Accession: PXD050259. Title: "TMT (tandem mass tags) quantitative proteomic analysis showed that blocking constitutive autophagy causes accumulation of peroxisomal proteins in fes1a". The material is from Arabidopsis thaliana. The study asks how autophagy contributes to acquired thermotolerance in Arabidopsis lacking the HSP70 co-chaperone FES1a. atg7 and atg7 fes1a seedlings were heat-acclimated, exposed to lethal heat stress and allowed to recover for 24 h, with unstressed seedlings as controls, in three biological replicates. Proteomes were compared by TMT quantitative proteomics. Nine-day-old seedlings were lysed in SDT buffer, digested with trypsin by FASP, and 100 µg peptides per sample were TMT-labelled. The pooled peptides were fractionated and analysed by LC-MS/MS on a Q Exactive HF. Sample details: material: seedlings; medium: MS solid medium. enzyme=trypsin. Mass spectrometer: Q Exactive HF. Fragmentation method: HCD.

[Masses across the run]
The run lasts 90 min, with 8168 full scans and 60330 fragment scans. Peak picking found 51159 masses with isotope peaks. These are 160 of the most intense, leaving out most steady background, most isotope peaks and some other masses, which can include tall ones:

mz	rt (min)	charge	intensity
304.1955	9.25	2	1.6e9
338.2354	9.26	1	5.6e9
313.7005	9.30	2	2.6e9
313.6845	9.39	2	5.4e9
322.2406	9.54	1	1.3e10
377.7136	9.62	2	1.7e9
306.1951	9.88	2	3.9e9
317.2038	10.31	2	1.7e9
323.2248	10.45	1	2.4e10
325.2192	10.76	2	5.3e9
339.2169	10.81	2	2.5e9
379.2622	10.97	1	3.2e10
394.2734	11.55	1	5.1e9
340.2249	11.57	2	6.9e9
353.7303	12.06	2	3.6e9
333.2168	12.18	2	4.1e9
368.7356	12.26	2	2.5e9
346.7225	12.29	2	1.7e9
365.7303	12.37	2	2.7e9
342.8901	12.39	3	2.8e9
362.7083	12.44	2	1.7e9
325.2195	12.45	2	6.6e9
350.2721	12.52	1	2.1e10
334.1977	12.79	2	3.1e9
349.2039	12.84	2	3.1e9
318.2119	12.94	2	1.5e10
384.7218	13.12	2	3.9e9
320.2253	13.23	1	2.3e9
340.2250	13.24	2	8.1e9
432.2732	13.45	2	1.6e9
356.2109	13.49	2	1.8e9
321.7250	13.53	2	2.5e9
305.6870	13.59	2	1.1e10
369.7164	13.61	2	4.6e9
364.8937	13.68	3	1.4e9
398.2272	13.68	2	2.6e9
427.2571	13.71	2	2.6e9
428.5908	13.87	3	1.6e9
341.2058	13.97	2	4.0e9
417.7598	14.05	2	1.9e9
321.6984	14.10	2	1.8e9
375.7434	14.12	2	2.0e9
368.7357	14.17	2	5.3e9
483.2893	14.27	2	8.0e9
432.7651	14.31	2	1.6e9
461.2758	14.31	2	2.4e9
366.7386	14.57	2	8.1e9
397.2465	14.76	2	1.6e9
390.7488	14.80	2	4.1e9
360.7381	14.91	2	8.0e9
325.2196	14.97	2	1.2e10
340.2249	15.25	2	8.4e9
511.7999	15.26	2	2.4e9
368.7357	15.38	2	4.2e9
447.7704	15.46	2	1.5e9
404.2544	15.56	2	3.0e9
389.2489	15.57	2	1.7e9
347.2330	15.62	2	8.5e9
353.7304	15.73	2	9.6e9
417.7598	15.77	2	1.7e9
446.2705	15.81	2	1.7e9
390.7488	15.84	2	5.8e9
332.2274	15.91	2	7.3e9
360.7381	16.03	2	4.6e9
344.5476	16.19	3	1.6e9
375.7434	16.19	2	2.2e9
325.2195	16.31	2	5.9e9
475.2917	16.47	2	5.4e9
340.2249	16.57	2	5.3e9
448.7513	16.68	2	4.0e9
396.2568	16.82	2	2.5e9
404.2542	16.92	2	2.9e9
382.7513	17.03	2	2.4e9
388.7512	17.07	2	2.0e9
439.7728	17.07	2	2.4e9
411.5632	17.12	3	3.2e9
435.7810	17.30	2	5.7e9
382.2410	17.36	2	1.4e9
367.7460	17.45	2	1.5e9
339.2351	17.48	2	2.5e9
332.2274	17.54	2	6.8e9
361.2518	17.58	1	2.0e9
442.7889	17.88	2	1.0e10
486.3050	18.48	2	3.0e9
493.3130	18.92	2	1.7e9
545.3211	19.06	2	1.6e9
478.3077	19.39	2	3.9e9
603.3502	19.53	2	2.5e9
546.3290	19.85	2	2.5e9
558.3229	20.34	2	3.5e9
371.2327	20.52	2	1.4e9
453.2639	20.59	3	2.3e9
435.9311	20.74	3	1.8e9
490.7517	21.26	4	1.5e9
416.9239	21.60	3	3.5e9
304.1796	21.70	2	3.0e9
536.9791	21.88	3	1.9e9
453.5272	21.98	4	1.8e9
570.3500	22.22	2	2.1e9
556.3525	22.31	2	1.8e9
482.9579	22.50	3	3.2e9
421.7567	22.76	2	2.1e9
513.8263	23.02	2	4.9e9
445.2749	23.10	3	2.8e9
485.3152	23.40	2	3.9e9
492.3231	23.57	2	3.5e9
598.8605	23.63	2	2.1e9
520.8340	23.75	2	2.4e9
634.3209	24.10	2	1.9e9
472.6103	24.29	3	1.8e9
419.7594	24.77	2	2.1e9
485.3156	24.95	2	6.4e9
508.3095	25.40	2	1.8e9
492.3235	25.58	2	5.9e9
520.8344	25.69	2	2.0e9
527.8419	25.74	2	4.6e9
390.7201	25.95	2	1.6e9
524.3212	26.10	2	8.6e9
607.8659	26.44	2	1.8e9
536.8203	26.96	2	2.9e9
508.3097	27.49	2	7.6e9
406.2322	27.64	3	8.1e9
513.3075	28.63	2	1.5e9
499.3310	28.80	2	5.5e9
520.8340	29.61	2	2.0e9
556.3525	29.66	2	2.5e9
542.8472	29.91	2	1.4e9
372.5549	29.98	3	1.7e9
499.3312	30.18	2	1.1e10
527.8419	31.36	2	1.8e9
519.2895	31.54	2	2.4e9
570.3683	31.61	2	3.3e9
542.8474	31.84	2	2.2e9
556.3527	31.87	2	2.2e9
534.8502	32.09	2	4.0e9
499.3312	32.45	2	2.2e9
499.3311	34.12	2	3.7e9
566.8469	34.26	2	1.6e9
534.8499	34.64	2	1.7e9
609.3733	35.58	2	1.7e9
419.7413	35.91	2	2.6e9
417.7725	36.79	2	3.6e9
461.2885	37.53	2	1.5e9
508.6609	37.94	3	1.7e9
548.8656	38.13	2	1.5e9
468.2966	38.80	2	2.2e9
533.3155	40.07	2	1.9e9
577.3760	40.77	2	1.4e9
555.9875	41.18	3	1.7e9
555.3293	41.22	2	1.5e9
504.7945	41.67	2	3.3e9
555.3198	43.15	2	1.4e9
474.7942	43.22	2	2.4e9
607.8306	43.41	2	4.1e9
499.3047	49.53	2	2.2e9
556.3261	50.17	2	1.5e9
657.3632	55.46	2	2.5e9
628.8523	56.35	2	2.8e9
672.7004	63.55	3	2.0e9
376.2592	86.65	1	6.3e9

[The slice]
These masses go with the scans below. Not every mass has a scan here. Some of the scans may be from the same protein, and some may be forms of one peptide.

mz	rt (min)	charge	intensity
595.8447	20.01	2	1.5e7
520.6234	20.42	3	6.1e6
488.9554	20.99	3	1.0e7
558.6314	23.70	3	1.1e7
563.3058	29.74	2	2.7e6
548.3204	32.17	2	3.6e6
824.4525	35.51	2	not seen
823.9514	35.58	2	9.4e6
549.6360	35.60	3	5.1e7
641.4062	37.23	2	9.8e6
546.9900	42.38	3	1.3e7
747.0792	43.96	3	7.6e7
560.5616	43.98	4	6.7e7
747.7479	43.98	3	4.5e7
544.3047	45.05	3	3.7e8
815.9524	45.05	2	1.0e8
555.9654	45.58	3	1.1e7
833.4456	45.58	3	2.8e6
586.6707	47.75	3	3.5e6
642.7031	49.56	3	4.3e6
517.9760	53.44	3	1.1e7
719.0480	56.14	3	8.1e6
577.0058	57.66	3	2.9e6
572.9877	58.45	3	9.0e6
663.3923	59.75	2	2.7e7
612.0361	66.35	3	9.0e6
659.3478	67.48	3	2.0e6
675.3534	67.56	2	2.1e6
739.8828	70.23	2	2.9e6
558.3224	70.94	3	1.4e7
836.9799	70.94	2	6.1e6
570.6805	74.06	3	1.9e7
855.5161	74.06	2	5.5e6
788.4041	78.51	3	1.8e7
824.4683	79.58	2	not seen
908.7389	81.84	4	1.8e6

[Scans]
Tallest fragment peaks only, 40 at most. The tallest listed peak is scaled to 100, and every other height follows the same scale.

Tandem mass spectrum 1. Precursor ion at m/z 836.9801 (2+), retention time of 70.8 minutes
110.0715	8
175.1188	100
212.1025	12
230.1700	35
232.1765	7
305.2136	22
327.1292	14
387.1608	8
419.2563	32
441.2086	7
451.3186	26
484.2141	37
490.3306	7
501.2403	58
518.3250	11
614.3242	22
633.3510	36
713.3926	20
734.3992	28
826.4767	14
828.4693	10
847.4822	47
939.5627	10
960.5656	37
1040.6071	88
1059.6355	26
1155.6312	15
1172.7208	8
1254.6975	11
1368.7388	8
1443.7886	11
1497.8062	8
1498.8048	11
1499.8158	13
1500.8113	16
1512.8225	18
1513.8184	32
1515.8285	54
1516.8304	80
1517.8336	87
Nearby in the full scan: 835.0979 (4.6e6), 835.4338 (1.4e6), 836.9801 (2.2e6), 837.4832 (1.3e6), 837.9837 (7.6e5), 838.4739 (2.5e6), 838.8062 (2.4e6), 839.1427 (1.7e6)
Candidates: {"[+304.2071]-NVDTLIVIPNDR": "almost certain, 99%"}
Protein: Cell division protein FtsZ homolog 1, chloroplastic (FTSZ1, Q42545)
Peak identities:
ion	m/z
y1	175.1188
PN internal	212.1025
whole tag	305.2136
PND internal	327.1292
y3-NH3	387.1608
b1	419.2563
y4-NH3	484.2141
a2	490.3306
y4	501.2403
b2	518.3250
y5	614.3242
b3	633.3510
y6	713.3926
b4	734.3992
y7	826.4767
precursor-NH3(2+)	828.4693
b5	847.4822
y8	939.5627
b6	960.5656
y9	1040.6071
b7	1059.6355
y10	1155.6312
b8	1172.7208
y11	1254.6975

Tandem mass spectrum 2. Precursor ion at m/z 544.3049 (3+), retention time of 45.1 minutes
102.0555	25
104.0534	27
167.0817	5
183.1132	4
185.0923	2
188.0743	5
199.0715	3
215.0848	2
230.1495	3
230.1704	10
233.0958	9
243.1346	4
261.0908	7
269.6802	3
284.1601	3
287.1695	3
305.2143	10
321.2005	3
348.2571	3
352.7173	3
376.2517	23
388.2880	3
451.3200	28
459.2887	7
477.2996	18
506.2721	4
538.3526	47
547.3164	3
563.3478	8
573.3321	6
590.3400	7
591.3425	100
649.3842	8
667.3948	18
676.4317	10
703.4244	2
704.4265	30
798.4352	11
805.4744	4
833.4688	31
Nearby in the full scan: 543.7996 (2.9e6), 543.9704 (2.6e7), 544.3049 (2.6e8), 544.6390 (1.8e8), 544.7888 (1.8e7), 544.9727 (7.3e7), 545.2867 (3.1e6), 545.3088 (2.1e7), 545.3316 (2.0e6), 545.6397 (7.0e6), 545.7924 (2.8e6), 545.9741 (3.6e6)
Candidates: {"[+304.2071]-ATNLEMESK[+304.2071]": "almost certain, 99%"}
Protein: ATP synthase subunit beta, chloroplastic (atpB, P19366)
Peak identities:
ion	m/z
imm(E)	102.0555
imm(M)	104.0534
EM-CO internal	233.0958
LE internal	243.1346
EM internal	261.0908
y2(2+)	269.6802
whole tag	305.2143
a1	348.2571
b1	376.2517
y1	451.3200
b2-H2O	459.2887
b2	477.2996
y2	538.3526
a3	563.3478
b3-H2O	573.3321
b3	591.3425
y3-H2O	649.3842
y3	667.3948
a4	676.4317
b4	704.4265
y4	798.4352
a5	805.4744
b5	833.4688

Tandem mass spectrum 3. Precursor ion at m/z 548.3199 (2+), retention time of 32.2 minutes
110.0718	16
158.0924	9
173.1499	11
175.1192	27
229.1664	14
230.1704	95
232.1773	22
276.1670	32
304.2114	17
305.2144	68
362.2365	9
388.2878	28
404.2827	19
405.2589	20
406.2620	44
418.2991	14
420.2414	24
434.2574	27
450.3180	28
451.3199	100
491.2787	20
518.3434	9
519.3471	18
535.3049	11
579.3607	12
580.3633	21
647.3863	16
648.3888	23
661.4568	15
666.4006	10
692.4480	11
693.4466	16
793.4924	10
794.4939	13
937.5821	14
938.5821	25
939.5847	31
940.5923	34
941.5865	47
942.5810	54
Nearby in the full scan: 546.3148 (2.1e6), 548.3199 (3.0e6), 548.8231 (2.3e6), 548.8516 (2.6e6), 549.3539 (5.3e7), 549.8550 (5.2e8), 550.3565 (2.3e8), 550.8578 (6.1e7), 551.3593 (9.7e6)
Candidates: {"[+304.2071]-VSLSETR": "about even, 40%"}
Protein: At2g27260/F12K2.16 (At2g27260, Q9XIN3), if the peptide is right
Peak identities:
ion	m/z
y1-NH3	158.0924
y1	175.1192
y2	276.1670
whole tag	305.2144
b1	404.2827

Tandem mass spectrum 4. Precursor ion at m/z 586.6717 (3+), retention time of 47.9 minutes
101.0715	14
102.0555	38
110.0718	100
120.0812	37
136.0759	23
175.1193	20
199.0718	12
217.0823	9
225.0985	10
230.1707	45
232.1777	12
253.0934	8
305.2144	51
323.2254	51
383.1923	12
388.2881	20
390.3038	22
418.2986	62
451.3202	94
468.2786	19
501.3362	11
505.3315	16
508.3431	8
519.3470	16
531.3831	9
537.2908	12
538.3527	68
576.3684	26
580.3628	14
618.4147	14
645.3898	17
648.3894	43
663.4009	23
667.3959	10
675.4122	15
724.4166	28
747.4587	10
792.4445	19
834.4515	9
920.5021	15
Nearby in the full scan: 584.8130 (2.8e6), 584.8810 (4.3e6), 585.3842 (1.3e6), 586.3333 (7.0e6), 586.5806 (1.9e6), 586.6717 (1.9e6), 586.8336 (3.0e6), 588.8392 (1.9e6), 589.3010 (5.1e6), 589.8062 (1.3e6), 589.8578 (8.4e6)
Candidates: {"[+304.2071]-LSASEQLGSEK[+304.2071] via the M+1 peak": "almost certain, 99%"}
Protein: Microtubule-associated protein TORTIFOLIA1 (TOR1, Q9T041)
Peak identities:
ion	m/z
imm(Q)	101.0715
imm(E)	102.0555
whole tag	305.2144
a1	390.3038
b1	418.2986
y1	451.3202
b2	505.3315
b3	576.3684
y2	580.3628
b4-H2O	645.3898
b4	663.4009
y3	667.3959
y4	724.4166
b5	792.4445
b6	920.5021

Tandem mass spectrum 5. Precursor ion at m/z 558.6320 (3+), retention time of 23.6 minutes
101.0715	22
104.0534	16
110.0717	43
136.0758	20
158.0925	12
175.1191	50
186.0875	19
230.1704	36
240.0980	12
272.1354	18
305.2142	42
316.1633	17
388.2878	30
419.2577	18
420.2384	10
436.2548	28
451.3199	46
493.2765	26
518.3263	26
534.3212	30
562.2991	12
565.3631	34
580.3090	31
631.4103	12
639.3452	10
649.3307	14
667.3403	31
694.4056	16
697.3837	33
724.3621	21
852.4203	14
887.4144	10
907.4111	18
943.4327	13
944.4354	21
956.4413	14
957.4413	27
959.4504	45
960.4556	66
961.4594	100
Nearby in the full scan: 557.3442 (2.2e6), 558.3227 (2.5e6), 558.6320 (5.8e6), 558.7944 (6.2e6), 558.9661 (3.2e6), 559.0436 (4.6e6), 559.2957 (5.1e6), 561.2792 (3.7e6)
Candidates: {"[+304.2071]-MGSSGQQENK[+304.2071]": "almost certain, 99%"}
Protein: Cell division protein FtsZ homolog 1, chloroplastic (FTSZ1, Q42545)
Peak identities:
ion	m/z
imm(Q)	101.0715
imm(M)	104.0534
whole tag	305.2142
b1	436.2548
y1	451.3199
b2	493.2765
b3-H2O	562.2991
y2	565.3631
b3	580.3090
a4	639.3452
b4-H2O	649.3307
b4	667.3403
y3	694.4056
b5	724.3621
b6	852.4203

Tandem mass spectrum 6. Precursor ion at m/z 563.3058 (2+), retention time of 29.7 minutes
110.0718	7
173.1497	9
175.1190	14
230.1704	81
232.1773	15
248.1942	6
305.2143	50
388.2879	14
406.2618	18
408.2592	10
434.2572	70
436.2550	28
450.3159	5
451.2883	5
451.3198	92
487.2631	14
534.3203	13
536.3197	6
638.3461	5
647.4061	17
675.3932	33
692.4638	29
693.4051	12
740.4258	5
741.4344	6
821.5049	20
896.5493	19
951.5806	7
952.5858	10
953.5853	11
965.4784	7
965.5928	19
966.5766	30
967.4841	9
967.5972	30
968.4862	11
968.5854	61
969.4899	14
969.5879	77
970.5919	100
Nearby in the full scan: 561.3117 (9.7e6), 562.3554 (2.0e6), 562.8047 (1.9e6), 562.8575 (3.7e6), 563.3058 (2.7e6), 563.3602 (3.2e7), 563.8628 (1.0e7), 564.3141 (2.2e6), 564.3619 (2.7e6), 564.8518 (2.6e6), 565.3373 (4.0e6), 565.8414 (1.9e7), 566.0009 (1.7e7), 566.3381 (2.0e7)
Candidates: {"[+304.2071]-FGEGPSAR via the M+1 peak": "less likely, 35%"}
Protein: Microtubule-associated protein TORTIFOLIA1 (TOR1, Q9T041), if the peptide is right
Peak identities:
ion	m/z
y1	175.1190
whole tag	305.2143
y5	487.2631
b3	638.3461

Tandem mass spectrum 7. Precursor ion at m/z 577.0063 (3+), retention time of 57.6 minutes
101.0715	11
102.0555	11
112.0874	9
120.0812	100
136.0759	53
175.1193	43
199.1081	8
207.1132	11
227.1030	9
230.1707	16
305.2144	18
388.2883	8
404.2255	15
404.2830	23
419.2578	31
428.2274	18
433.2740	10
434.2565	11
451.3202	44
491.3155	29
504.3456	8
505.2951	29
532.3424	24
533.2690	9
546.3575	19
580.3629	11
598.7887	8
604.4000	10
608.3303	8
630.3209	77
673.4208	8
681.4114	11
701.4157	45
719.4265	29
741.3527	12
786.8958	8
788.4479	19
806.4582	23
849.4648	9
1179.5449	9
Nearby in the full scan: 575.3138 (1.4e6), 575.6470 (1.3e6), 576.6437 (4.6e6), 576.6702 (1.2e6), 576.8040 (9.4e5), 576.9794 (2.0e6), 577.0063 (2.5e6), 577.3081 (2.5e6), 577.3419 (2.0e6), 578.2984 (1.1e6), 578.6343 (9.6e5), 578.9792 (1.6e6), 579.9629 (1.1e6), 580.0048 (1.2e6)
Candidates: {"[+304.2071]-EAPVIAYTEK[+304.2071]": "almost certain, 99%"}
Protein: hypothetical protein (AT9943_LOCUS21925, A0A7G2FFF3)
Peak identities:
ion	m/z
imm(E)	102.0555
imm(Y)	136.0759
whole tag	305.2144
b1	434.2565
y1	451.3202
b2	505.2951
y2	580.3629
a4	673.4208
y3	681.4114
b4	701.4157

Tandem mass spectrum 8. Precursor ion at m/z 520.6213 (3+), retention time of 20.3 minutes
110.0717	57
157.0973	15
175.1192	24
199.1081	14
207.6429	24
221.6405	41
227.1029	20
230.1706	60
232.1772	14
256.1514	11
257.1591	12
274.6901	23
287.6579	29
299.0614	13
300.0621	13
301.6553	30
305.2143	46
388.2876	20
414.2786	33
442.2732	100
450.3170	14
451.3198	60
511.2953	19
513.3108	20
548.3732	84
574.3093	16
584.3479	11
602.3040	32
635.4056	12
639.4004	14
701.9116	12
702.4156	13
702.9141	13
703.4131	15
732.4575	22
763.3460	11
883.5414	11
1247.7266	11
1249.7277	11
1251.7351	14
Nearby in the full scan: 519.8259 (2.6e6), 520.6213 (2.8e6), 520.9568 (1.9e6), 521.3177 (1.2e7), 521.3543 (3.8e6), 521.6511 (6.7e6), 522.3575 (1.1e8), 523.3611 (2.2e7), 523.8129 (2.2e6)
Candidates: {"[+304.2071]-HC[+57.0215]PEPSPK[+304.2071]": "almost certain, 99%"}
Protein: Probable methyltransferase PMT23 (At2g40280, Q9SIZ3)
Peak identities:
ion	m/z
imm(H)	110.0717
PE-CO internal	199.1081
b1(2+)	221.6405
PE internal	227.1029
y2(2+)	274.6901
b2(2+)	301.6553
whole tag	305.2143
a1	414.2786
b1	442.2732
y1	451.3198
y2	548.3732
a2	574.3093
b2	602.3040
y3	635.4056
y4	732.4575

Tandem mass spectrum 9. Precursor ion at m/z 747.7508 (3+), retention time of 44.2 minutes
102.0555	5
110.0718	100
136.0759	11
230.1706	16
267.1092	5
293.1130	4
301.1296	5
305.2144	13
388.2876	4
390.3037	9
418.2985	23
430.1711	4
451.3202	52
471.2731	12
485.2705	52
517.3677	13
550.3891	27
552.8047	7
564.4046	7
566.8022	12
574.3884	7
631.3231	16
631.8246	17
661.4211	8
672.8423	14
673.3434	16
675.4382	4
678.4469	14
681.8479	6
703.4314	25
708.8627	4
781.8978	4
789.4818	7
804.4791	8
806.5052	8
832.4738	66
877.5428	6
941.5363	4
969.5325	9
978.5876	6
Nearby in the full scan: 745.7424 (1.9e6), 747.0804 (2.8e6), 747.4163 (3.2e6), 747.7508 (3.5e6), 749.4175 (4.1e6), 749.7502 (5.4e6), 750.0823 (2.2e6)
Candidates: {"[+304.2071]-IVGEEHYETAQQVK[+304.2071] via the M+2 peak": "almost certain, 99%"}
Protein: ATP synthase subunit beta, chloroplastic (atpB, P19366)
Peak identities:
ion	m/z
imm(E)	102.0555
imm(H)	110.0718
imm(Y)	136.0759
EH internal	267.1092
YE internal	293.1130
HY internal	301.1296
whole tag	305.2144
a1	390.3037
b1	418.2985
EHY internal	430.1711
y1	451.3202
b6(2+)	485.2705
b2	517.3677
y2	550.3891
b7(2+)	566.8022
b3	574.3884
b8(2+)	631.3231
b8(2+) M+1	631.8246
y3-NH3	661.4211
b9-H2O(2+)	672.8423
b9-H2O(2+) M+1	673.3434
a4	675.4382
y3	678.4469
b9(2+)	681.8479
b4	703.4314
y4-NH3	789.4818
a5	804.4791
y4	806.5052
b5	832.4738
y5	877.5428
a6	941.5363
b6	969.5325
y6	978.5876

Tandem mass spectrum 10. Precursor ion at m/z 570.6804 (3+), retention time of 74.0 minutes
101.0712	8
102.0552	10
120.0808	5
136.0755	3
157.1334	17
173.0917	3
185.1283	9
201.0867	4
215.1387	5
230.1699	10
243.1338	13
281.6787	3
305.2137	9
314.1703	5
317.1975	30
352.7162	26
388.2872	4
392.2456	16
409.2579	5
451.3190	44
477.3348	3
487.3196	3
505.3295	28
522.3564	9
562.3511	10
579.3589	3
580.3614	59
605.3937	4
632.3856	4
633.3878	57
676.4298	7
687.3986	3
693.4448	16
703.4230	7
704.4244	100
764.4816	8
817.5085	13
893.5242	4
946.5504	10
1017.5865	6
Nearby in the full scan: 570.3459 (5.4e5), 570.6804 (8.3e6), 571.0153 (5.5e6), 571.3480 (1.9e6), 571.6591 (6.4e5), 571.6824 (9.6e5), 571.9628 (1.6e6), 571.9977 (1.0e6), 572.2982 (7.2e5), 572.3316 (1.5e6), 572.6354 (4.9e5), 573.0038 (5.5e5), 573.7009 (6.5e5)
Candidates: {"[+304.2071]-SLQALEAIEK[+304.2071]": "almost certain, 99%"}
Protein: Cell division protein FtsZ homolog 1, chloroplastic (FTSZ1, Q42545)
Peak identities:
ion	m/z
imm(Q)	101.0712
imm(E)	102.0552
AL-CO internal	157.1334
EA-CO internal	173.0917
AL internal	185.1283
EA internal	201.0867
LE-CO internal	215.1387
LE internal	243.1338
y2-H2O(2+)	281.6787
whole tag	305.2137
ALE internal	314.1703
b1	392.2456
y1	451.3190
a2	477.3348
b2-H2O	487.3196
b2	505.3295
y2-H2O	562.3511
y2	580.3614
a3	605.3937
b3	633.3878
a4	676.4298
b4-NH3	687.3986
y3	693.4448
b4	704.4244
y4	764.4816
b5	817.5085
y5	893.5242
b6	946.5504
b7	1017.5865

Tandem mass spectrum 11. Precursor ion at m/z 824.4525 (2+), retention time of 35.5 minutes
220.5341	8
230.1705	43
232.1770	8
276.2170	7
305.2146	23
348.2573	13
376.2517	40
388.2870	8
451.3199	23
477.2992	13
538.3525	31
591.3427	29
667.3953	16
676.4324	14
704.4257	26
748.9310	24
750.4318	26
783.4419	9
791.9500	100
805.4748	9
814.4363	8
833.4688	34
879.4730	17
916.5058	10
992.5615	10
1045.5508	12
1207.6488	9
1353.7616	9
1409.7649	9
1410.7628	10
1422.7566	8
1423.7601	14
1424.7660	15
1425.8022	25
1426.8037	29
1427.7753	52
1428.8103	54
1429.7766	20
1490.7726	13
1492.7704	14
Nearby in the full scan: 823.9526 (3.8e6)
Candidates: {"[+304.2071]-ATNLEM[+15.9949]ESK[+304.2071] via the M+1 peak": "almost certain, 99%"}
Protein: ATP synthase subunit beta, chloroplastic (atpB, P19366)
Peak identities:
ion	m/z
whole tag	305.2146
a1	348.2573
b1	376.2517
y1	451.3199
b2	477.2992
y2	538.3525
b3	591.3427
y3	667.3953
a4	676.4324
b4	704.4257
y4-CH4SO	750.4318
precursor-CH4SO(2+)	791.9500
a5	805.4748
y4	814.4363
b5	833.4688
y5-CH4SO	879.4730
b6-CH4SO	916.5058
y6-CH4SO	992.5615
b7-CH4SO	1045.5508
y8-CH4SO	1207.6488

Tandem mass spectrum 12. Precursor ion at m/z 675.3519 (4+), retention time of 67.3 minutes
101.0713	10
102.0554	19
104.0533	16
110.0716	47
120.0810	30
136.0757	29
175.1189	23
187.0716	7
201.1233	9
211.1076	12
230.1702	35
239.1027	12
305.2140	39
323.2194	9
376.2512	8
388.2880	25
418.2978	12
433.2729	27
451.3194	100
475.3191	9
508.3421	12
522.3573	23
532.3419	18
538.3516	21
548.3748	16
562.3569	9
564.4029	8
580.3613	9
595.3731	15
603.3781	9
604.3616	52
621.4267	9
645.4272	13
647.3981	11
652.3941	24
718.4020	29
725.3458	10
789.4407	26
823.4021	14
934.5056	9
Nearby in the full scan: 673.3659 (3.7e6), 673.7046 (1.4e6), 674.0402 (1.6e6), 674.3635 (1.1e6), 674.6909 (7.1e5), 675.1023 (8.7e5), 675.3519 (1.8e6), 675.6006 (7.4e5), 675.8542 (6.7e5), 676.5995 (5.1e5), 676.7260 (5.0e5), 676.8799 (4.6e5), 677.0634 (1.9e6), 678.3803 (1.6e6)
Candidates: {"[+304.2071]-QVADAMTVEMHAGLASEGGSK[+304.2071] via the M+1 peak": "almost certain, 99%"}
Protein: Hexokinase-2 (HXK2, P93834)
Peak identities:
ion	m/z
imm(Q)	101.0713
imm(E)	102.0554
imm(M)	104.0533
imm(H)	110.0716
AD internal	187.0716
TV internal	201.1233
whole tag	305.2140
b1	433.2729
y1	451.3194
b2	532.3419
y2	538.3516
y3	595.3731
b3	603.3781
y4	652.3941
b4	718.4020
b5	789.4407
b13(2+)	823.4021

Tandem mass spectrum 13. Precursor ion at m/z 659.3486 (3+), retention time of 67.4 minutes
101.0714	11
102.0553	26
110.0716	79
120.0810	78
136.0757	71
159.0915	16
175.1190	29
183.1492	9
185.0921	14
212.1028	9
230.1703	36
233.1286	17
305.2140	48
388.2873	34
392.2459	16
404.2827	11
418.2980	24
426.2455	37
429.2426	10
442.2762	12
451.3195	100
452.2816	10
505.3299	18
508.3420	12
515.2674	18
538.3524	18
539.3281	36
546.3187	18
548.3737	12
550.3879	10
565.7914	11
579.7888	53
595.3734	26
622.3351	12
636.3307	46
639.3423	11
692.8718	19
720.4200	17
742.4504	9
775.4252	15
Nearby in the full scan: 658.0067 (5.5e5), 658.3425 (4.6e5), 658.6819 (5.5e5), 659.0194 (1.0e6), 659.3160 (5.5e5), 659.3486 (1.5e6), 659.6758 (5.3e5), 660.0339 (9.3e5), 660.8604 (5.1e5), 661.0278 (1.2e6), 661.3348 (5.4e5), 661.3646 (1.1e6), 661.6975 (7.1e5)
Candidates: {"[+304.2071]-FVATEGEDFHLPPGR": "less likely, 35%"}
Protein: Hexokinase-2 (HXK2, P93834), if the peptide is right
Peak identities:
ion	m/z
imm(E)	102.0553
imm(H)	110.0716
imm(F)	120.0810
y1	175.1190
whole tag	305.2140
y4	426.2455
b1	452.2816
y5	539.3281

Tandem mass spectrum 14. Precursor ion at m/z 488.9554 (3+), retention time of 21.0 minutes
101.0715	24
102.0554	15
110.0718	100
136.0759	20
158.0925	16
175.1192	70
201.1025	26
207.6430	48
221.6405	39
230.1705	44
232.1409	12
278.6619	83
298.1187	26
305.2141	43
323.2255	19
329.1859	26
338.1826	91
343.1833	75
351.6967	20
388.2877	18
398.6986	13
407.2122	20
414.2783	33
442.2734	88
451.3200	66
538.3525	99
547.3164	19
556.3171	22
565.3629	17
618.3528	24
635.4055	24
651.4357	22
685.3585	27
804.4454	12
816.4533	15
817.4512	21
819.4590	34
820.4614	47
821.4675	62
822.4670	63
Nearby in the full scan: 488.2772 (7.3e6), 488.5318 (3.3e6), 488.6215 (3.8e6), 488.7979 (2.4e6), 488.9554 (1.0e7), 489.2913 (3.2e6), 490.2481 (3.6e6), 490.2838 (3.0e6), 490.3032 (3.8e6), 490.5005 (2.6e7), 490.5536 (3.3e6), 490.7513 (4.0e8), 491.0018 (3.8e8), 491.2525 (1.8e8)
Candidates: {"[+304.2071]-HNEQISK[+304.2071] via the M+1 peak": "about even, 50%", "[+304.2071]-HGGTQQTK[+304.2071]": "less likely, 10%"}
Different peptides fit this precursor.
Peak identities, assuming the first:
ion	m/z
imm(Q)	101.0715
imm(E)	102.0554
imm(H)	110.0718
b1(2+)	221.6405
b2(2+)	278.6619
whole tag	305.2141
b3(2+)	343.1833
b4-NH3(2+)	398.6986
b4(2+)	407.2122
a1	414.2783
b1	442.2734
y1	451.3200
y2	538.3525
b2	556.3171
y3	651.4357
b3	685.3585

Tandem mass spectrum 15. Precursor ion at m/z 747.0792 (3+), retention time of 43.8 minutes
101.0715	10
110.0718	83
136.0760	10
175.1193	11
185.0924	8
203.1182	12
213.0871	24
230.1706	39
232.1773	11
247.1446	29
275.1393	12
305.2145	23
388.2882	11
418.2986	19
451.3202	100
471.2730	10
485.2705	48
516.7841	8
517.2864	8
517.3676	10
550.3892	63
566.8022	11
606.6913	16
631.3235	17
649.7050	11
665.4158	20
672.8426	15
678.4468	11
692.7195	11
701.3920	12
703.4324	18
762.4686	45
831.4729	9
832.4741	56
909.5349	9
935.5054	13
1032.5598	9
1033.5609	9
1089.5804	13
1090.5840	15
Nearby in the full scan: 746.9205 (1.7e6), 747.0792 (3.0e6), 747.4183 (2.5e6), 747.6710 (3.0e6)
Candidates: {"[+304.2071]-IVGEEHYETAQQVK[+304.2071]": "almost certain, 99%"}
Protein: ATP synthase subunit beta, chloroplastic (atpB, P19366)
Peak identities:
ion	m/z
imm(Q)	101.0715
imm(H)	110.0718
imm(Y)	136.0760
whole tag	305.2145
b1	418.2986
y1	451.3202
b6(2+)	485.2705
b2	517.3676
y2	550.3892
b7(2+)	566.8022
b8(2+)	631.3235
b9-H2O(2+)	672.8426
y3	678.4468
b4	703.4324
b5	832.4741

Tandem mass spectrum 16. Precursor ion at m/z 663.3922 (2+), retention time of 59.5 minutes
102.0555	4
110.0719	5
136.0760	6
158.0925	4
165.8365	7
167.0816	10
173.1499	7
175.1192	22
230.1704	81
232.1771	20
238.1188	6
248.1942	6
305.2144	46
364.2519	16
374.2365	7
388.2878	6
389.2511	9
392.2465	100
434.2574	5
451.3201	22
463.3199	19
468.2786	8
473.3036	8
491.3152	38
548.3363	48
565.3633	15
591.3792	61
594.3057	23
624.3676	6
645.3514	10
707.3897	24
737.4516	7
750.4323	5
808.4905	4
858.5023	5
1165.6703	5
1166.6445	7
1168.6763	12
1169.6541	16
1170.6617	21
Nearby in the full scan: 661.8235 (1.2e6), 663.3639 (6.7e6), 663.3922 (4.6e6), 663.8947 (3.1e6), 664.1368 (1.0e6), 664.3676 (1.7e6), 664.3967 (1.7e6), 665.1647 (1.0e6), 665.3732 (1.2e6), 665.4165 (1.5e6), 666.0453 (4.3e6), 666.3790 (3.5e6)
Candidates: {"[+304.2071]-YVGLAETIR": "highly likely, 90%"}
Protein: ATP synthase subunit beta, chloroplastic (atpB, P19366)
Peak identities:
ion	m/z
imm(E)	102.0555
imm(Y)	136.0760
y1-NH3	158.0925
y1	175.1192
whole tag	305.2144
y3	389.2511
b1	468.2786
b3	624.3676
b4	737.4516
b5	808.4905
y8	858.5023

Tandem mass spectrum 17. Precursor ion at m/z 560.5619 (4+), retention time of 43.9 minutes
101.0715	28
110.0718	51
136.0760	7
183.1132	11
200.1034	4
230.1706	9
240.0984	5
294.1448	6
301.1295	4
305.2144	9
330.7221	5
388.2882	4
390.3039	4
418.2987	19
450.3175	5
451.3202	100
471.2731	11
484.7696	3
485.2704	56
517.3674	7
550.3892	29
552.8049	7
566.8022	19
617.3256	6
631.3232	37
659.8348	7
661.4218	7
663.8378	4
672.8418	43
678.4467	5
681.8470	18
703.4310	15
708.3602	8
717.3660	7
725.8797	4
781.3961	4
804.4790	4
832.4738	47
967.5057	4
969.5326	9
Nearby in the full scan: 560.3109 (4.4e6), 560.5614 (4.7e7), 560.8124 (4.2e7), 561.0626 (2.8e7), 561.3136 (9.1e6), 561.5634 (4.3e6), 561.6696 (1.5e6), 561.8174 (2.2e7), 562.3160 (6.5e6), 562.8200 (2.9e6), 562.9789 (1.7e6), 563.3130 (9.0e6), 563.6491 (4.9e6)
The same neutral mass as scan 15, in a different charge state and at about the same time. Recurring here: scan 15's b4, b5, b6(2+), b7(2+), b8(2+), y1, y2 and y3.
Candidates: {"[+304.2071]-IVGEEHYETAQQVK[+304.2071]": "almost certain, 99%"}
Protein: ATP synthase subunit beta, chloroplastic (atpB, P19366)
Peak identities:
ion	m/z
imm(Q)	101.0715
imm(H)	110.0718
imm(Y)	136.0760
AQ internal	200.1034
HY internal	301.1295
whole tag	305.2144
a1	390.3039
b1	418.2987
y1	451.3202
b6(2+)	485.2704
b2	517.3674
y2	550.3892
b7(2+)	566.8022
b8(2+)	631.3232
y3-NH3	661.4218
b9-H2O(2+)	672.8418
y3	678.4467
b9(2+)	681.8470
b4	703.4310
b10-H2O(2+)	708.3602
b10(2+)	717.3660
b11(2+)	781.3961
a5	804.4790
b5	832.4738
b6	969.5326

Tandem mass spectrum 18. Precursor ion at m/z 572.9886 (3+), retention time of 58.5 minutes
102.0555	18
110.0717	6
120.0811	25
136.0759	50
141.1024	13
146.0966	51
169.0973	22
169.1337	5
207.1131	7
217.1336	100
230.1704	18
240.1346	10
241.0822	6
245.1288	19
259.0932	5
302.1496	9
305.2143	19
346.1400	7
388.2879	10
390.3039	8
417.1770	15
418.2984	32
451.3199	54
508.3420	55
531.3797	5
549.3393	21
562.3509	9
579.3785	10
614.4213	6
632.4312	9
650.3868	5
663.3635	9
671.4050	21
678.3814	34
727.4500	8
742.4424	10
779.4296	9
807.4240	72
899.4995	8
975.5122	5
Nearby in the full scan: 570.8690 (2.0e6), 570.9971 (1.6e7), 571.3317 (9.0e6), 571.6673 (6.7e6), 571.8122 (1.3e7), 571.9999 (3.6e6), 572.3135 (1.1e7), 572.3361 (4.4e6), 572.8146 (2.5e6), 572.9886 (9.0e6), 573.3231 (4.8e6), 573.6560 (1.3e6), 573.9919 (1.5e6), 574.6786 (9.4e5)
Candidates: {"[+304.2071]-LMEEPAAYGK[+304.2071]": "almost certain, 99%"}
Protein: Pantothenate kinase 2 (PANK2, Q8L5Y9)
Peak identities:
ion	m/z
imm(E)	102.0555
imm(Y)	136.0759
PA-CO internal	141.1024
PA internal	169.0973
PAA internal	240.1346
EE-H2O internal	241.0822
EE internal	259.0932
whole tag	305.2143
a1	390.3039
b1	418.2984
y1	451.3199
y2	508.3420
b2	549.3393
a3	650.3868
y3	671.4050
b3	678.3814
y4	742.4424
a4	779.4296
b4	807.4240
b6	975.5122

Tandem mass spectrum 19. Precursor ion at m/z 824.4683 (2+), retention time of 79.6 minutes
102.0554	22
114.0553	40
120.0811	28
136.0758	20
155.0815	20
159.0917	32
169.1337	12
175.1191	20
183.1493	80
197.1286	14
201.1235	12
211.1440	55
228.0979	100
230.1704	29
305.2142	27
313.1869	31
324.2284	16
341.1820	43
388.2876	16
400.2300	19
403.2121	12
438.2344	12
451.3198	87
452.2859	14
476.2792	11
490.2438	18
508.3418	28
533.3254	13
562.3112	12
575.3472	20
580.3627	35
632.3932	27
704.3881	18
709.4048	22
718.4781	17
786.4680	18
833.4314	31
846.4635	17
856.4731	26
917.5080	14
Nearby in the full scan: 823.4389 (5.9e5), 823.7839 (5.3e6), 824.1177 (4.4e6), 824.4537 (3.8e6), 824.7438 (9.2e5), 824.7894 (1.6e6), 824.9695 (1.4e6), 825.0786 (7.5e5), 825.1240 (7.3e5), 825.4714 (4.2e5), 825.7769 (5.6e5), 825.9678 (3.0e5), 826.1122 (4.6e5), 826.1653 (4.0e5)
Candidates: {"[+42.0106]-ANLPILQFEEK[+304.2071]": "almost certain, 99%"}
Protein: Probable pre-mRNA-splicing factor ATP-dependent RNA helicase DEAH4 (At1g27900, Q93Y16)
Peak identities:
ion	m/z
imm(E)	102.0554
b1	114.0553
imm(F)	120.0811
b2	228.0979
whole tag	305.2142
a3	313.1869
LPI internal	324.2284
b3	341.1820
b4	438.2344
y1	451.3198
PILQ internal	452.2859
y2	580.3627
y3	709.4048
y4	856.4731

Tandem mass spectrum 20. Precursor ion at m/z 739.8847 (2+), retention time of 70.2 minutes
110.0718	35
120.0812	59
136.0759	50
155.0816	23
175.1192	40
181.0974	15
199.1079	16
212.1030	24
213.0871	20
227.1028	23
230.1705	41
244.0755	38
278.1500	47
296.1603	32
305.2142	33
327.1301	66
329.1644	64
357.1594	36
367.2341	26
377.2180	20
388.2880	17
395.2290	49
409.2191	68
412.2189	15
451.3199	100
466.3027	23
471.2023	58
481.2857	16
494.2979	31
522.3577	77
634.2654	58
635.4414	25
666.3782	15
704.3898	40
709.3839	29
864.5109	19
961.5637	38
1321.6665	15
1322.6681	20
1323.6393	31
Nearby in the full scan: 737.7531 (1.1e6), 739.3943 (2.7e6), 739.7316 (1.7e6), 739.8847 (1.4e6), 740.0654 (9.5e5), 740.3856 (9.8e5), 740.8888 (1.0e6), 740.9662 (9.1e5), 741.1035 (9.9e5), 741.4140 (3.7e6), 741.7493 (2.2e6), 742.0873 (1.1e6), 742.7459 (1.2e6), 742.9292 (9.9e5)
Candidates: {"[+304.2071]-EFQFVDAYR": "highly likely, 90%"}
Protein: Pantothenate kinase 2 (PANK2, Q8L5Y9)
Peak identities:
ion	m/z
imm(F)	120.0812
imm(Y)	136.0759
y1	175.1192
whole tag	305.2142
y3	409.2191
b3	709.3839

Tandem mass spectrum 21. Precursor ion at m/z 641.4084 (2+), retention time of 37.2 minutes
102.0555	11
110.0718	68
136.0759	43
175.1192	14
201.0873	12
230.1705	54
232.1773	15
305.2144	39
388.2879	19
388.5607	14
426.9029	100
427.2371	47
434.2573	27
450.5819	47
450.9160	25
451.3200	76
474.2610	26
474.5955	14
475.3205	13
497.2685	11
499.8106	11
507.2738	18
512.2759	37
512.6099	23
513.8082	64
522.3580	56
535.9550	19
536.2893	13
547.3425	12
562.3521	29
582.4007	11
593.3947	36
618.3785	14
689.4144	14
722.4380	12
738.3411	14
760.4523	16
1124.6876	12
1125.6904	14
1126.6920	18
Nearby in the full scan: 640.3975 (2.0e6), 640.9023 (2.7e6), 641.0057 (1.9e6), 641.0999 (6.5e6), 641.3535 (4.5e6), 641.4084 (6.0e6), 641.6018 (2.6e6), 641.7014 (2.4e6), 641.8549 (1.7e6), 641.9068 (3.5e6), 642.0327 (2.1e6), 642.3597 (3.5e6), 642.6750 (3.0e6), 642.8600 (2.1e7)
Candidates: {"[+304.2071]-ELAAAAK[+304.2071]": "highly likely, 95%", "[+304.2071]-EIAAAAK[+304.2071]": "less likely, 5%"}
Mass alone cannot separate the I and L versions.
Protein: Pantothenate kinase 2 (PANK2, Q8L5Y9) (or a close relative)
Peak identities, assuming the first:
ion	m/z
imm(E)	102.0555
whole tag	305.2144
b1	434.2573
y1	451.3200
y2	522.3580
b2	547.3425
y3	593.3947
b3	618.3785
b4	689.4144
b5	760.4523

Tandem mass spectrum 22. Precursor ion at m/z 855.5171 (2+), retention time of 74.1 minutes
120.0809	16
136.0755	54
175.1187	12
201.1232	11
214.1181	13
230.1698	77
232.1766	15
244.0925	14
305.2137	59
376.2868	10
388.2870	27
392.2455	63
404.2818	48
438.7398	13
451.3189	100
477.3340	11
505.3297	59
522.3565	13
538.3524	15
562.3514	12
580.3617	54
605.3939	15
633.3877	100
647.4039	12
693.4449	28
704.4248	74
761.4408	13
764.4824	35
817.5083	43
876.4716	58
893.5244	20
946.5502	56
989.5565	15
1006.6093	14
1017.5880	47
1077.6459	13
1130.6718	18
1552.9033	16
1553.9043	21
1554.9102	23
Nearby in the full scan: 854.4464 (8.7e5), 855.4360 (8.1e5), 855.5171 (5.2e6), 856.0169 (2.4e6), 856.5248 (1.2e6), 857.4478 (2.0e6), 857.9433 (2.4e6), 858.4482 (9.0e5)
Same neutral mass as scan 10, at another charge and at about the same time. Recurring here: scan 10's b5, b6, b7, y1, y2, y3, y4 and y5.
Candidates: {"[+304.2071]-SLQALEAIEK[+304.2071]": "almost certain, 99%"}
Protein: Cell division protein FtsZ homolog 1, chloroplastic (FTSZ1, Q42545)
Peak identities:
ion	m/z
whole tag	305.2137
b1	392.2455
y1	451.3189
a2	477.3340
b2	505.3297
y2-H2O	562.3514
y2	580.3617
a3	605.3939
b3	633.3877
y3	693.4449
b4	704.4248
y4	764.4824
b5	817.5083
y5	893.5244
b6	946.5502
y6	1006.6093
b7	1017.5880
y7	1077.6459
b8	1130.6718

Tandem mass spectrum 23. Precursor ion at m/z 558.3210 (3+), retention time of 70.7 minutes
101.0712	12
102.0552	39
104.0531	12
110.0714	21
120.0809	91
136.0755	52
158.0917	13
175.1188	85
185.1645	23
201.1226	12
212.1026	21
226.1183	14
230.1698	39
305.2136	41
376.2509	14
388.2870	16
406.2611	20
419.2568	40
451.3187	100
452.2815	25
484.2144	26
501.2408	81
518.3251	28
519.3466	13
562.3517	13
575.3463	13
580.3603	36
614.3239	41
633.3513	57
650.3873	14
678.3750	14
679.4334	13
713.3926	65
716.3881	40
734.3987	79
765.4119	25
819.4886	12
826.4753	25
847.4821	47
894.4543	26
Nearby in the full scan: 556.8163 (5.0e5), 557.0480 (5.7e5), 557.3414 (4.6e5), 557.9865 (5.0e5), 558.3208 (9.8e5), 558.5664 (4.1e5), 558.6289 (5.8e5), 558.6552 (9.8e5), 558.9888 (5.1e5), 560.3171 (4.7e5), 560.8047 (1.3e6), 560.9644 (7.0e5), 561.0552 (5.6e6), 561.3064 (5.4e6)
Same neutral mass as scan 1, at another charge and at about the same time. Recurring here: that scan's b3, b4, b5, y1, y4, y5, y6 and y7.
Candidates: {"[+304.2071]-NVDTLIVIPNDR": "almost certain, 99%"}
Protein: Cell division protein FtsZ homolog 1, chloroplastic (FTSZ1, Q42545)
Peak identities:
ion	m/z
y1-NH3	158.0917
y1	175.1188
PN internal	212.1026
whole tag	305.2136
b1	419.2568
y4-NH3	484.2144
y4	501.2408
b2	518.3251
y5	614.3239
b3	633.3513
y6	713.3926
b4-H2O	716.3881
b4	734.3987
a5	819.4886
y7	826.4753
b5	847.4821

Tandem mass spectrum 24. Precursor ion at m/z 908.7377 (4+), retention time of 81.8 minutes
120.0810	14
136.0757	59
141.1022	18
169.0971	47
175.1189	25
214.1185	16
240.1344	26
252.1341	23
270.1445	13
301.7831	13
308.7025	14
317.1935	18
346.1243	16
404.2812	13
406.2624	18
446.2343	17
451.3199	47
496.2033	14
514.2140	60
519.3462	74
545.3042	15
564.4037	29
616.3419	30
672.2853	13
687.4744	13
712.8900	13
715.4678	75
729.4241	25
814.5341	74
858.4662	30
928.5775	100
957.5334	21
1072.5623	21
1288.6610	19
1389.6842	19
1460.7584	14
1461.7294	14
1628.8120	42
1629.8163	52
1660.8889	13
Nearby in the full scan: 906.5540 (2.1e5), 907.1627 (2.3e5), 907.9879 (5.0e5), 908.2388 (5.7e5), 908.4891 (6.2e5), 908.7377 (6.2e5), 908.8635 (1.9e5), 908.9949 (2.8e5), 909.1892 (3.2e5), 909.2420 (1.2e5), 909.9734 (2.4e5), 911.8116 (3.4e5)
Candidates: {"[+304.2071]-TLPVVNPATEDIIGYIPAATSEDVELAVEAAR via the M+3 peak": "almost certain, 99%"}
Protein: Aminoaldehyde dehydrogenase ALDH10A9, peroxisomal (ALDH10A9, Q9STS1)
Peak identities:
ion	m/z
imm(Y)	136.0757
PA-CO internal	141.1022
PA internal	169.0971
y1	175.1189
VN internal	214.1185
PAA internal	240.1344
PAT-H2O internal	252.1341
PAT internal	270.1445
y3	317.1935
TED internal	346.1243
b1	406.2624
y4	446.2343
PATED internal	514.2140
b2	519.3462
y5	545.3042
y6	616.3419
a4	687.4744
b4	715.4678
y7	729.4241
b5	814.5341
y8	858.4662
b6	928.5775
y9	957.5334
y10	1072.5623
y13	1389.6842
y16	1628.8120
y16 M+1	1629.8163

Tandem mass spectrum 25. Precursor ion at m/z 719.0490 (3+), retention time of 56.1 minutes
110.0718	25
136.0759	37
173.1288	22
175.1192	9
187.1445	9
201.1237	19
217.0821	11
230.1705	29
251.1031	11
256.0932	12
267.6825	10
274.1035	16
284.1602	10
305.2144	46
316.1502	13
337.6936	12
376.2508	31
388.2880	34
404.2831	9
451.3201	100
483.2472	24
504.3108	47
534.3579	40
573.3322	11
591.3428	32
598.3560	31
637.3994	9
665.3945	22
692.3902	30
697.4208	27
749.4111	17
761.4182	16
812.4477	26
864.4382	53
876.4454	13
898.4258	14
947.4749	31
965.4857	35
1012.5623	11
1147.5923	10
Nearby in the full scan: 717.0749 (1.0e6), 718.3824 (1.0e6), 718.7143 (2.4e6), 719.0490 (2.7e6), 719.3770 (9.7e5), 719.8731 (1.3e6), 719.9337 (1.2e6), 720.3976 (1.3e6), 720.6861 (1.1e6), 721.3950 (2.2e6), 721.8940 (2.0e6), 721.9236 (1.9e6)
Candidates: {"[+304.2071]-AQSTGDTISLDYM[+15.9949]K[+304.2071] via the M+1 peak": "almost certain, 99%"}
Protein: Heat shock protein 90-6, mitochondrial (HSP90-6, F4JFN3)
Peak identities:
ion	m/z
imm(Y)	136.0759
IS-CO internal	173.1288
IS internal	201.1237
DT internal	217.0821
TGD-H2O internal	256.0932
TGD internal	274.1035
whole tag	305.2144
SLD internal	316.1502
b1	376.2508
y1	451.3201
b2	504.3108
y2-CH4SO	534.3579
b3-H2O	573.3322
b3	591.3428
y2	598.3560
b4	692.3902
y3-CH4SO	697.4208
b5	749.4111
y3	761.4182
y4-CH4SO	812.4477
b6	864.4382
y4	876.4454
b7-H2O	947.4749
b7	965.4857
y6-CH4SO	1012.5623
b9-H2O	1147.5923

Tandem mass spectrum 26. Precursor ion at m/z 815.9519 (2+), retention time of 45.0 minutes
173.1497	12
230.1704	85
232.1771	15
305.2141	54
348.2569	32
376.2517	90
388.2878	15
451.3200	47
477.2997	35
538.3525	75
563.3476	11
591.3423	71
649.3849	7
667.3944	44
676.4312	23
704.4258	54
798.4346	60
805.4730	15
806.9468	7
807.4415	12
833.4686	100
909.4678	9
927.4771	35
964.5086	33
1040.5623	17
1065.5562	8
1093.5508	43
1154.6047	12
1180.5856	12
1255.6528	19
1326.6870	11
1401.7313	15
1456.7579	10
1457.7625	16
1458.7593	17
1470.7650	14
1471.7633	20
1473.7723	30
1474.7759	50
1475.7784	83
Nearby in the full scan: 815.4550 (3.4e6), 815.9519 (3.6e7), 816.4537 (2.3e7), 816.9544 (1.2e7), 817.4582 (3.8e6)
Same neutral mass as scan 2, in a different charge state and at about the same time. The peaks in common include that scan's b2, b3, b4, b5, y1, y2, y3 and y4.
Candidates: {"[+304.2071]-ATNLEMESK[+304.2071]": "almost certain, 99%"}
Protein: ATP synthase subunit beta, chloroplastic (atpB, P19366)
Peak identities:
ion	m/z
whole tag	305.2141
a1	348.2569
b1	376.2517
y1	451.3200
b2	477.2997
y2	538.3525
a3	563.3476
b3	591.3423
y3-H2O	649.3849
y3	667.3944
a4	676.4312
b4	704.4258
y4	798.4346
a5	805.4730
precursor-H2O(2+)	806.9468
precursor-NH3(2+)	807.4415
b5	833.4686
y5-H2O	909.4678
y5	927.4771
b6	964.5086
y6	1040.5623
a7	1065.5562
b7	1093.5508
y7	1154.6047
b8	1180.5856
y8	1255.6528

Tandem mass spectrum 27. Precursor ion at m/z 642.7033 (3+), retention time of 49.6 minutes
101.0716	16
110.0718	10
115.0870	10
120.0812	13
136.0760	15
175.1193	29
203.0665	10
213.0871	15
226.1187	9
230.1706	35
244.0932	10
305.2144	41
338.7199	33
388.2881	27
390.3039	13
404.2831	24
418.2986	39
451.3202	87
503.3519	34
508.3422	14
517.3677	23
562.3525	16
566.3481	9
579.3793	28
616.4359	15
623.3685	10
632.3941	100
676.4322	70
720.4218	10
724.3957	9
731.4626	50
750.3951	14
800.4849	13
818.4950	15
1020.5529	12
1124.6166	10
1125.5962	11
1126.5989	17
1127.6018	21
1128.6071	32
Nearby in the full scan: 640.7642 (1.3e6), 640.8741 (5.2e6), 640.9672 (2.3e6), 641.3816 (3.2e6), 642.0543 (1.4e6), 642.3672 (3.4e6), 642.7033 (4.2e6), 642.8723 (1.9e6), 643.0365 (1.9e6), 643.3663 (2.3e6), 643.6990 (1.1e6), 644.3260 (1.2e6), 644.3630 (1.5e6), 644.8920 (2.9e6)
Candidates: {"[+304.2071]-IVDVSSDQTPQK[+304.2071] via the M+1 peak": "highly likely, 95%"}
Protein: Probable methyltransferase PMT23 (At2g40280, Q9SIZ3)
Peak identities:
ion	m/z
imm(Q)	101.0716
SD internal	203.0665
PQ internal	226.1187
DQ internal	244.0932
whole tag	305.2144
y3(2+)	338.7199
a1	390.3039
b1	418.2986
y1	451.3202
b2	517.3677
y2-NH3	562.3525
y2	579.3793
b3	632.3941
y3	676.4322
b4	731.4626
b5-H2O	800.4849
b5	818.4950
b7	1020.5529

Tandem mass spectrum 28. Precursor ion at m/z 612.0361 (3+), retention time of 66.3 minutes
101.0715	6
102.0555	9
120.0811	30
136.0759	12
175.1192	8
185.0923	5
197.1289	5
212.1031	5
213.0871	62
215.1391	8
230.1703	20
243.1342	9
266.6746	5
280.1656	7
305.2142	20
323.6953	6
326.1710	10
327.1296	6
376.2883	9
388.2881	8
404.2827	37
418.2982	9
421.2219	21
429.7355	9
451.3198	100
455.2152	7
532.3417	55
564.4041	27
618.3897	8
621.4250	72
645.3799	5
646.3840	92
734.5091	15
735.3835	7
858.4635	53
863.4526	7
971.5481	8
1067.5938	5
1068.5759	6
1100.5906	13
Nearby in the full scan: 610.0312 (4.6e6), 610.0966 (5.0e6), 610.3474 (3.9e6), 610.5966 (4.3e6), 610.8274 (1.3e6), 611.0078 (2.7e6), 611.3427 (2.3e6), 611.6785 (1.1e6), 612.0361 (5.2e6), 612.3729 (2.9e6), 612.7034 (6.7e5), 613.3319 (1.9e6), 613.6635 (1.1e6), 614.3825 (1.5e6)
Candidates: {"[+304.2071]-VQNPDLEIGIK[+304.2071]": "almost certain, 99%"}
Protein: UDP-glycosyltransferase 73B4 (UGT73B4, Q7Y232)
Peak identities:
ion	m/z
imm(Q)	101.0715
imm(E)	102.0555
PD-CO internal	185.0923
NP internal	212.1031
PD internal	213.0871
LE-CO internal	215.1391
LE internal	243.1342
whole tag	305.2142
PDL internal	326.1710
NPD internal	327.1296
a1	376.2883
b1	404.2827
y1	451.3198
PDLE internal	455.2152
b2	532.3417
y2	564.4041
a3	618.3897
y3	621.4250
b3	646.3840
y4	734.5091
b5	858.4635
b6	971.5481
b7	1100.5906

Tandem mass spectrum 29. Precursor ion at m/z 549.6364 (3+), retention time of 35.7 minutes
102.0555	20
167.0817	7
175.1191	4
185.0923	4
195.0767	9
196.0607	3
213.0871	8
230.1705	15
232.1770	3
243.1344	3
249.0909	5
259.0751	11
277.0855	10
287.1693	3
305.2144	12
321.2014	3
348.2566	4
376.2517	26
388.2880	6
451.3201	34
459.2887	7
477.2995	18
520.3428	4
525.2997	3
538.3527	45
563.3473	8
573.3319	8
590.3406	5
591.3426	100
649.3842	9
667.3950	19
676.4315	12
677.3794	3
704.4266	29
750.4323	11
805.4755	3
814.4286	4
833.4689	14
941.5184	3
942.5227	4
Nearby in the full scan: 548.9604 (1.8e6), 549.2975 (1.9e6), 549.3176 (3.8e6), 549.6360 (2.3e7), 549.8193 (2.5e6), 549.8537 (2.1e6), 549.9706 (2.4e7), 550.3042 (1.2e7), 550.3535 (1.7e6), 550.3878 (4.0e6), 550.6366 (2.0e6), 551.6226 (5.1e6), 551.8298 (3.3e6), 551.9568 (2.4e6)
Relative to scan 2, this peptide measures about 15.99 Da heavier. The peaks in common include scan 2's b1, b2, b3, b4, b5, y1, y2 and y3. Moved by the same mass: scan 2's y4 to 814.4286.
Candidates: {"[+304.2071]-ATNLEM[+15.9949]ESK[+304.2071]": "almost certain, 99%"}
Protein: ATP synthase subunit beta, chloroplastic (atpB, P19366)
Peak identities:
ion	m/z
imm(E)	102.0555
LE internal	243.1344
EM[+15.9949]-CO internal	249.0909
EM[+15.9949]-H2O internal	259.0751
EM[+15.9949] internal	277.0855
whole tag	305.2144
a1	348.2566
b1	376.2517
y1	451.3201
b2-H2O	459.2887
b2	477.2995
y2-H2O	520.3428
y2	538.3527
a3	563.3473
b3-H2O	573.3319
b3	591.3426
y3-H2O	649.3842
y3	667.3950
a4	676.4315
b4	704.4266
y4-CH4SO	750.4323
a5	805.4755
y4	814.4286
b5	833.4689

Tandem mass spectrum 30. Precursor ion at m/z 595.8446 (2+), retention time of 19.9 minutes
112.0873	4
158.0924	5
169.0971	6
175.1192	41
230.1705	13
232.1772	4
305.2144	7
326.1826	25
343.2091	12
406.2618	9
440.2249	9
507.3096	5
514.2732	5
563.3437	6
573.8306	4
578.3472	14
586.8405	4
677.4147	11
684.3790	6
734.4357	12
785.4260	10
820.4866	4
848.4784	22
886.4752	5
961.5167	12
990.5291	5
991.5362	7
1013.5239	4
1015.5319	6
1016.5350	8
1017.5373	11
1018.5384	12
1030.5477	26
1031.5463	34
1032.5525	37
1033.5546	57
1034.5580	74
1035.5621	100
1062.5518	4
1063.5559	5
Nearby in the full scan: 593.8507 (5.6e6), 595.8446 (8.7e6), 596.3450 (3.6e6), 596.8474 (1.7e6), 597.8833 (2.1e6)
Candidates: {"[+304.2071]-TTAVGNPAR": "almost certain, 99%"}
Protein: Serine acetyltransferase 3, mitochondrial (SAT3, Q39218) (or a close relative)
Peak identities:
ion	m/z
imm(R-NH3)	112.0873
y1-NH3	158.0924
y1	175.1192
whole tag	305.2144
y3-NH3	326.1826
y3	343.2091
b1	406.2618
y4-NH3	440.2249
b2	507.3096
y5	514.2732
b3	578.3472
precursor-H2O(2+)	586.8405
b4	677.4147
y7	684.3790
b5	734.4357
y8	785.4260
a6	820.4866
b6	848.4784

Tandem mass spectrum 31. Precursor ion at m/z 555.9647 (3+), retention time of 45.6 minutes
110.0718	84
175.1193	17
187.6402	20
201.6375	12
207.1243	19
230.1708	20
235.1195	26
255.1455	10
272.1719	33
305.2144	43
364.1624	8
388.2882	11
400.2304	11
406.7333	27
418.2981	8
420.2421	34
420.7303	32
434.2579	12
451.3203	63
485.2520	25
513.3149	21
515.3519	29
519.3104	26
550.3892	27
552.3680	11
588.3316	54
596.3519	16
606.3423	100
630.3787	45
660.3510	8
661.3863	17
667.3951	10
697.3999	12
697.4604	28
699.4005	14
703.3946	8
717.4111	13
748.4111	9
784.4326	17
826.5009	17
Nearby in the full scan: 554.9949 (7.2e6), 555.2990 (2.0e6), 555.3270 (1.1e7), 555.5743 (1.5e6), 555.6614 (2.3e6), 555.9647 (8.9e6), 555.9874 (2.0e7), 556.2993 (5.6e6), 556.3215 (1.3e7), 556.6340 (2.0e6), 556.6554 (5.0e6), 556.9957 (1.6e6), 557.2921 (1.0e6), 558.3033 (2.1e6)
Candidates: {"[+304.2071]-PLDSTSTM[+15.9949]LQPR": "almost certain, 99%"}
Protein: ATP synthase subunit beta, chloroplastic (atpB, P19366)
Peak identities:
ion	m/z
y1	175.1193
y2-NH3	255.1455
y2	272.1719
whole tag	305.2144
y3	400.2304
y4	513.3149
b2	515.3519
y5-CH4SO	596.3519
b3	630.3787
y5	660.3510
y6-CH4SO	697.3999
b4-H2O	699.4005
b4	717.4111
y7-CH4SO	784.4326

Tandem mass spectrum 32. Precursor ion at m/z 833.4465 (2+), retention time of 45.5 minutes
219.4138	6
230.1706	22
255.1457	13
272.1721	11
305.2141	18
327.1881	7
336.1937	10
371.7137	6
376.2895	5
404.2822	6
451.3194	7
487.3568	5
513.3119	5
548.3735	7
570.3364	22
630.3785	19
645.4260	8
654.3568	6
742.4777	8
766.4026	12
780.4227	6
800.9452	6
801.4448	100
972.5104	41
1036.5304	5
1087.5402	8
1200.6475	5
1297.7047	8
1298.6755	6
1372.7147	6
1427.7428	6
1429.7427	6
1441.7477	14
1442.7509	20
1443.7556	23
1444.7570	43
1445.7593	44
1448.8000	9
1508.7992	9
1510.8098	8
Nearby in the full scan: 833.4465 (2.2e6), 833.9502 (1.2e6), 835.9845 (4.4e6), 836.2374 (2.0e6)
Same neutral mass as scan 31, in a different charge state and at about the same time. Shared peaks include scan 31's b3, y2 and y4.
Candidates: {"[+304.2071]-PLDSTSTM[+15.9949]LQPR": "more likely than not, 65%"}
Protein: ATP synthase subunit beta, chloroplastic (atpB, P19366), if the peptide is right
Peak identities:
ion	m/z
y2-NH3	255.1457
y2	272.1721
whole tag	305.2141
a2	487.3568
y4	513.3119
b3	630.3785
precursor-CH4SO(2+)	801.4448
y9-CH4SO	972.5104
y10-CH4SO	1087.5402

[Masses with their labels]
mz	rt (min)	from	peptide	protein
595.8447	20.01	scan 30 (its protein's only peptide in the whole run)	[+304.2071]-TTAVGNPAR	SAT3 (or a close relative) (rests on one peptide)
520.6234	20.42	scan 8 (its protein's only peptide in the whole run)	[+304.2071]-HC[+57.0215]PEPSPK[+304.2071]	At2g40280 (rests on one peptide)
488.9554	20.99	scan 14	[+304.2071]-HNEQISK[+304.2071] via the M+1 peak (only a guess)	-
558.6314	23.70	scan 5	[+304.2071]-MGSSGQQENK[+304.2071]	FTSZ1
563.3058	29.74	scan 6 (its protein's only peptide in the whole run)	[+304.2071]-FGEGPSAR via the M+1 peak (only a guess)	TOR1, if the peptide is right (rests on one peptide)
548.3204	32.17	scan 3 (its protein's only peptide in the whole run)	[+304.2071]-VSLSETR (only a guess)	At2g27260/F12K2.16 (Q9XIN3), if the peptide is right (rests on one peptide)
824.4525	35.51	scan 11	[+304.2071]-ATNLEM[+15.9949]ESK[+304.2071] via the M+1 peak	atpB
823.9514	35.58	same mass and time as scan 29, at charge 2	[+304.2071]-ATNLEM[+15.9949]ESK[+304.2071]	atpB
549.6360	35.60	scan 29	[+304.2071]-ATNLEM[+15.9949]ESK[+304.2071]	atpB
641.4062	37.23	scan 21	[+304.2071]-ELAAAAK[+304.2071]	PANK2 (or a close relative)
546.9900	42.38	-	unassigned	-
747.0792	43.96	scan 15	[+304.2071]-IVGEEHYETAQQVK[+304.2071]	atpB
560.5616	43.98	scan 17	[+304.2071]-IVGEEHYETAQQVK[+304.2071]	atpB
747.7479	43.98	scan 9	[+304.2071]-IVGEEHYETAQQVK[+304.2071] via the M+2 peak	atpB
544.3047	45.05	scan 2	[+304.2071]-ATNLEMESK[+304.2071]	atpB
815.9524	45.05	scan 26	[+304.2071]-ATNLEMESK[+304.2071]	atpB
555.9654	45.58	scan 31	[+304.2071]-PLDSTSTM[+15.9949]LQPR	atpB
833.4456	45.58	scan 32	[+304.2071]-PLDSTSTM[+15.9949]LQPR (uncertain)	atpB, if the peptide is right
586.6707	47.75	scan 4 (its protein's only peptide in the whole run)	[+304.2071]-LSASEQLGSEK[+304.2071] via the M+1 peak	TOR1 (rests on one peptide)
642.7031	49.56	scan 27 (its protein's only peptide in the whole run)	[+304.2071]-IVDVSSDQTPQK[+304.2071] via the M+1 peak	At2g40280 (rests on one peptide)
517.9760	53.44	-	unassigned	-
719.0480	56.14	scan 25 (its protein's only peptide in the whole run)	[+304.2071]-AQSTGDTISLDYM[+15.9949]K[+304.2071] via the M+1 peak	HSP90-6 (rests on one peptide)
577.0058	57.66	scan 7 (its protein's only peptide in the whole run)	[+304.2071]-EAPVIAYTEK[+304.2071]	hypothetical protein (A0A7G2FFF3) (rests on one peptide)
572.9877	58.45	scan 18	[+304.2071]-LMEEPAAYGK[+304.2071]	PANK2
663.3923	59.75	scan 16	[+304.2071]-YVGLAETIR	atpB
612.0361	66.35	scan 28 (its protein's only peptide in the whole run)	[+304.2071]-VQNPDLEIGIK[+304.2071]	UGT73B4 (rests on one peptide)
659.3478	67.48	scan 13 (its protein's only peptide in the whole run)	[+304.2071]-FVATEGEDFHLPPGR (only a guess)	HXK2, if the peptide is right (rests on one peptide)
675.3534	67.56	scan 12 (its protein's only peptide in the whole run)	[+304.2071]-QVADAMTVEMHAGLASEGGSK[+304.2071] via the M+1 peak	HXK2 (rests on one peptide)
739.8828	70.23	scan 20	[+304.2071]-EFQFVDAYR	PANK2
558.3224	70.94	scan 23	[+304.2071]-NVDTLIVIPNDR	FTSZ1
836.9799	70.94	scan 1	[+304.2071]-NVDTLIVIPNDR	FTSZ1
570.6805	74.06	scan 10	[+304.2071]-SLQALEAIEK[+304.2071]	FTSZ1
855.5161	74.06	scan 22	[+304.2071]-SLQALEAIEK[+304.2071]	FTSZ1
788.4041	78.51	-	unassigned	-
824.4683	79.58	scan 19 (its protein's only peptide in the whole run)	[+42.0106]-ANLPILQFEEK[+304.2071]	At1g27900 (rests on one peptide)
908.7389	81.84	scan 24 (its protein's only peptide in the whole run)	[+304.2071]-TLPVVNPATEDIIGYIPAATSEDVELAVEAAR via the M+3 peak	ALDH10A9 (rests on one peptide)

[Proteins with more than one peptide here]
- Scans 1, 5, 10, 22 and 23: 3 peptides of Cell division protein FtsZ homolog 1, chloroplastic (FTSZ1, Q42545). These scans cover residues 206-215, 219-230 and 398-407 of its 433 residues.
- Scans 2, 9, 11, 15, 16, 17, 26, 29 and 31: 4 peptides of ATP synthase subunit beta, chloroplastic (atpB, P19366). These scans cover residues 367-392, 448-456 and 487-495 of its 498 residues. Scan 32 may belong here too.
- Scans 8 and 27: 2 peptides of Probable methyltransferase PMT23 (At2g40280, Q9SIZ3). These scans cover residues 55-66 and 116-123 of its 589 residues.
- Scans 18, 20 and 21: 3 peptides of Pantothenate kinase 2 (PANK2, Q8L5Y9). These scans cover residues 593-602, 618-626 and 837-843 of its 901 residues. 1 of the peptides could also come from a close relative.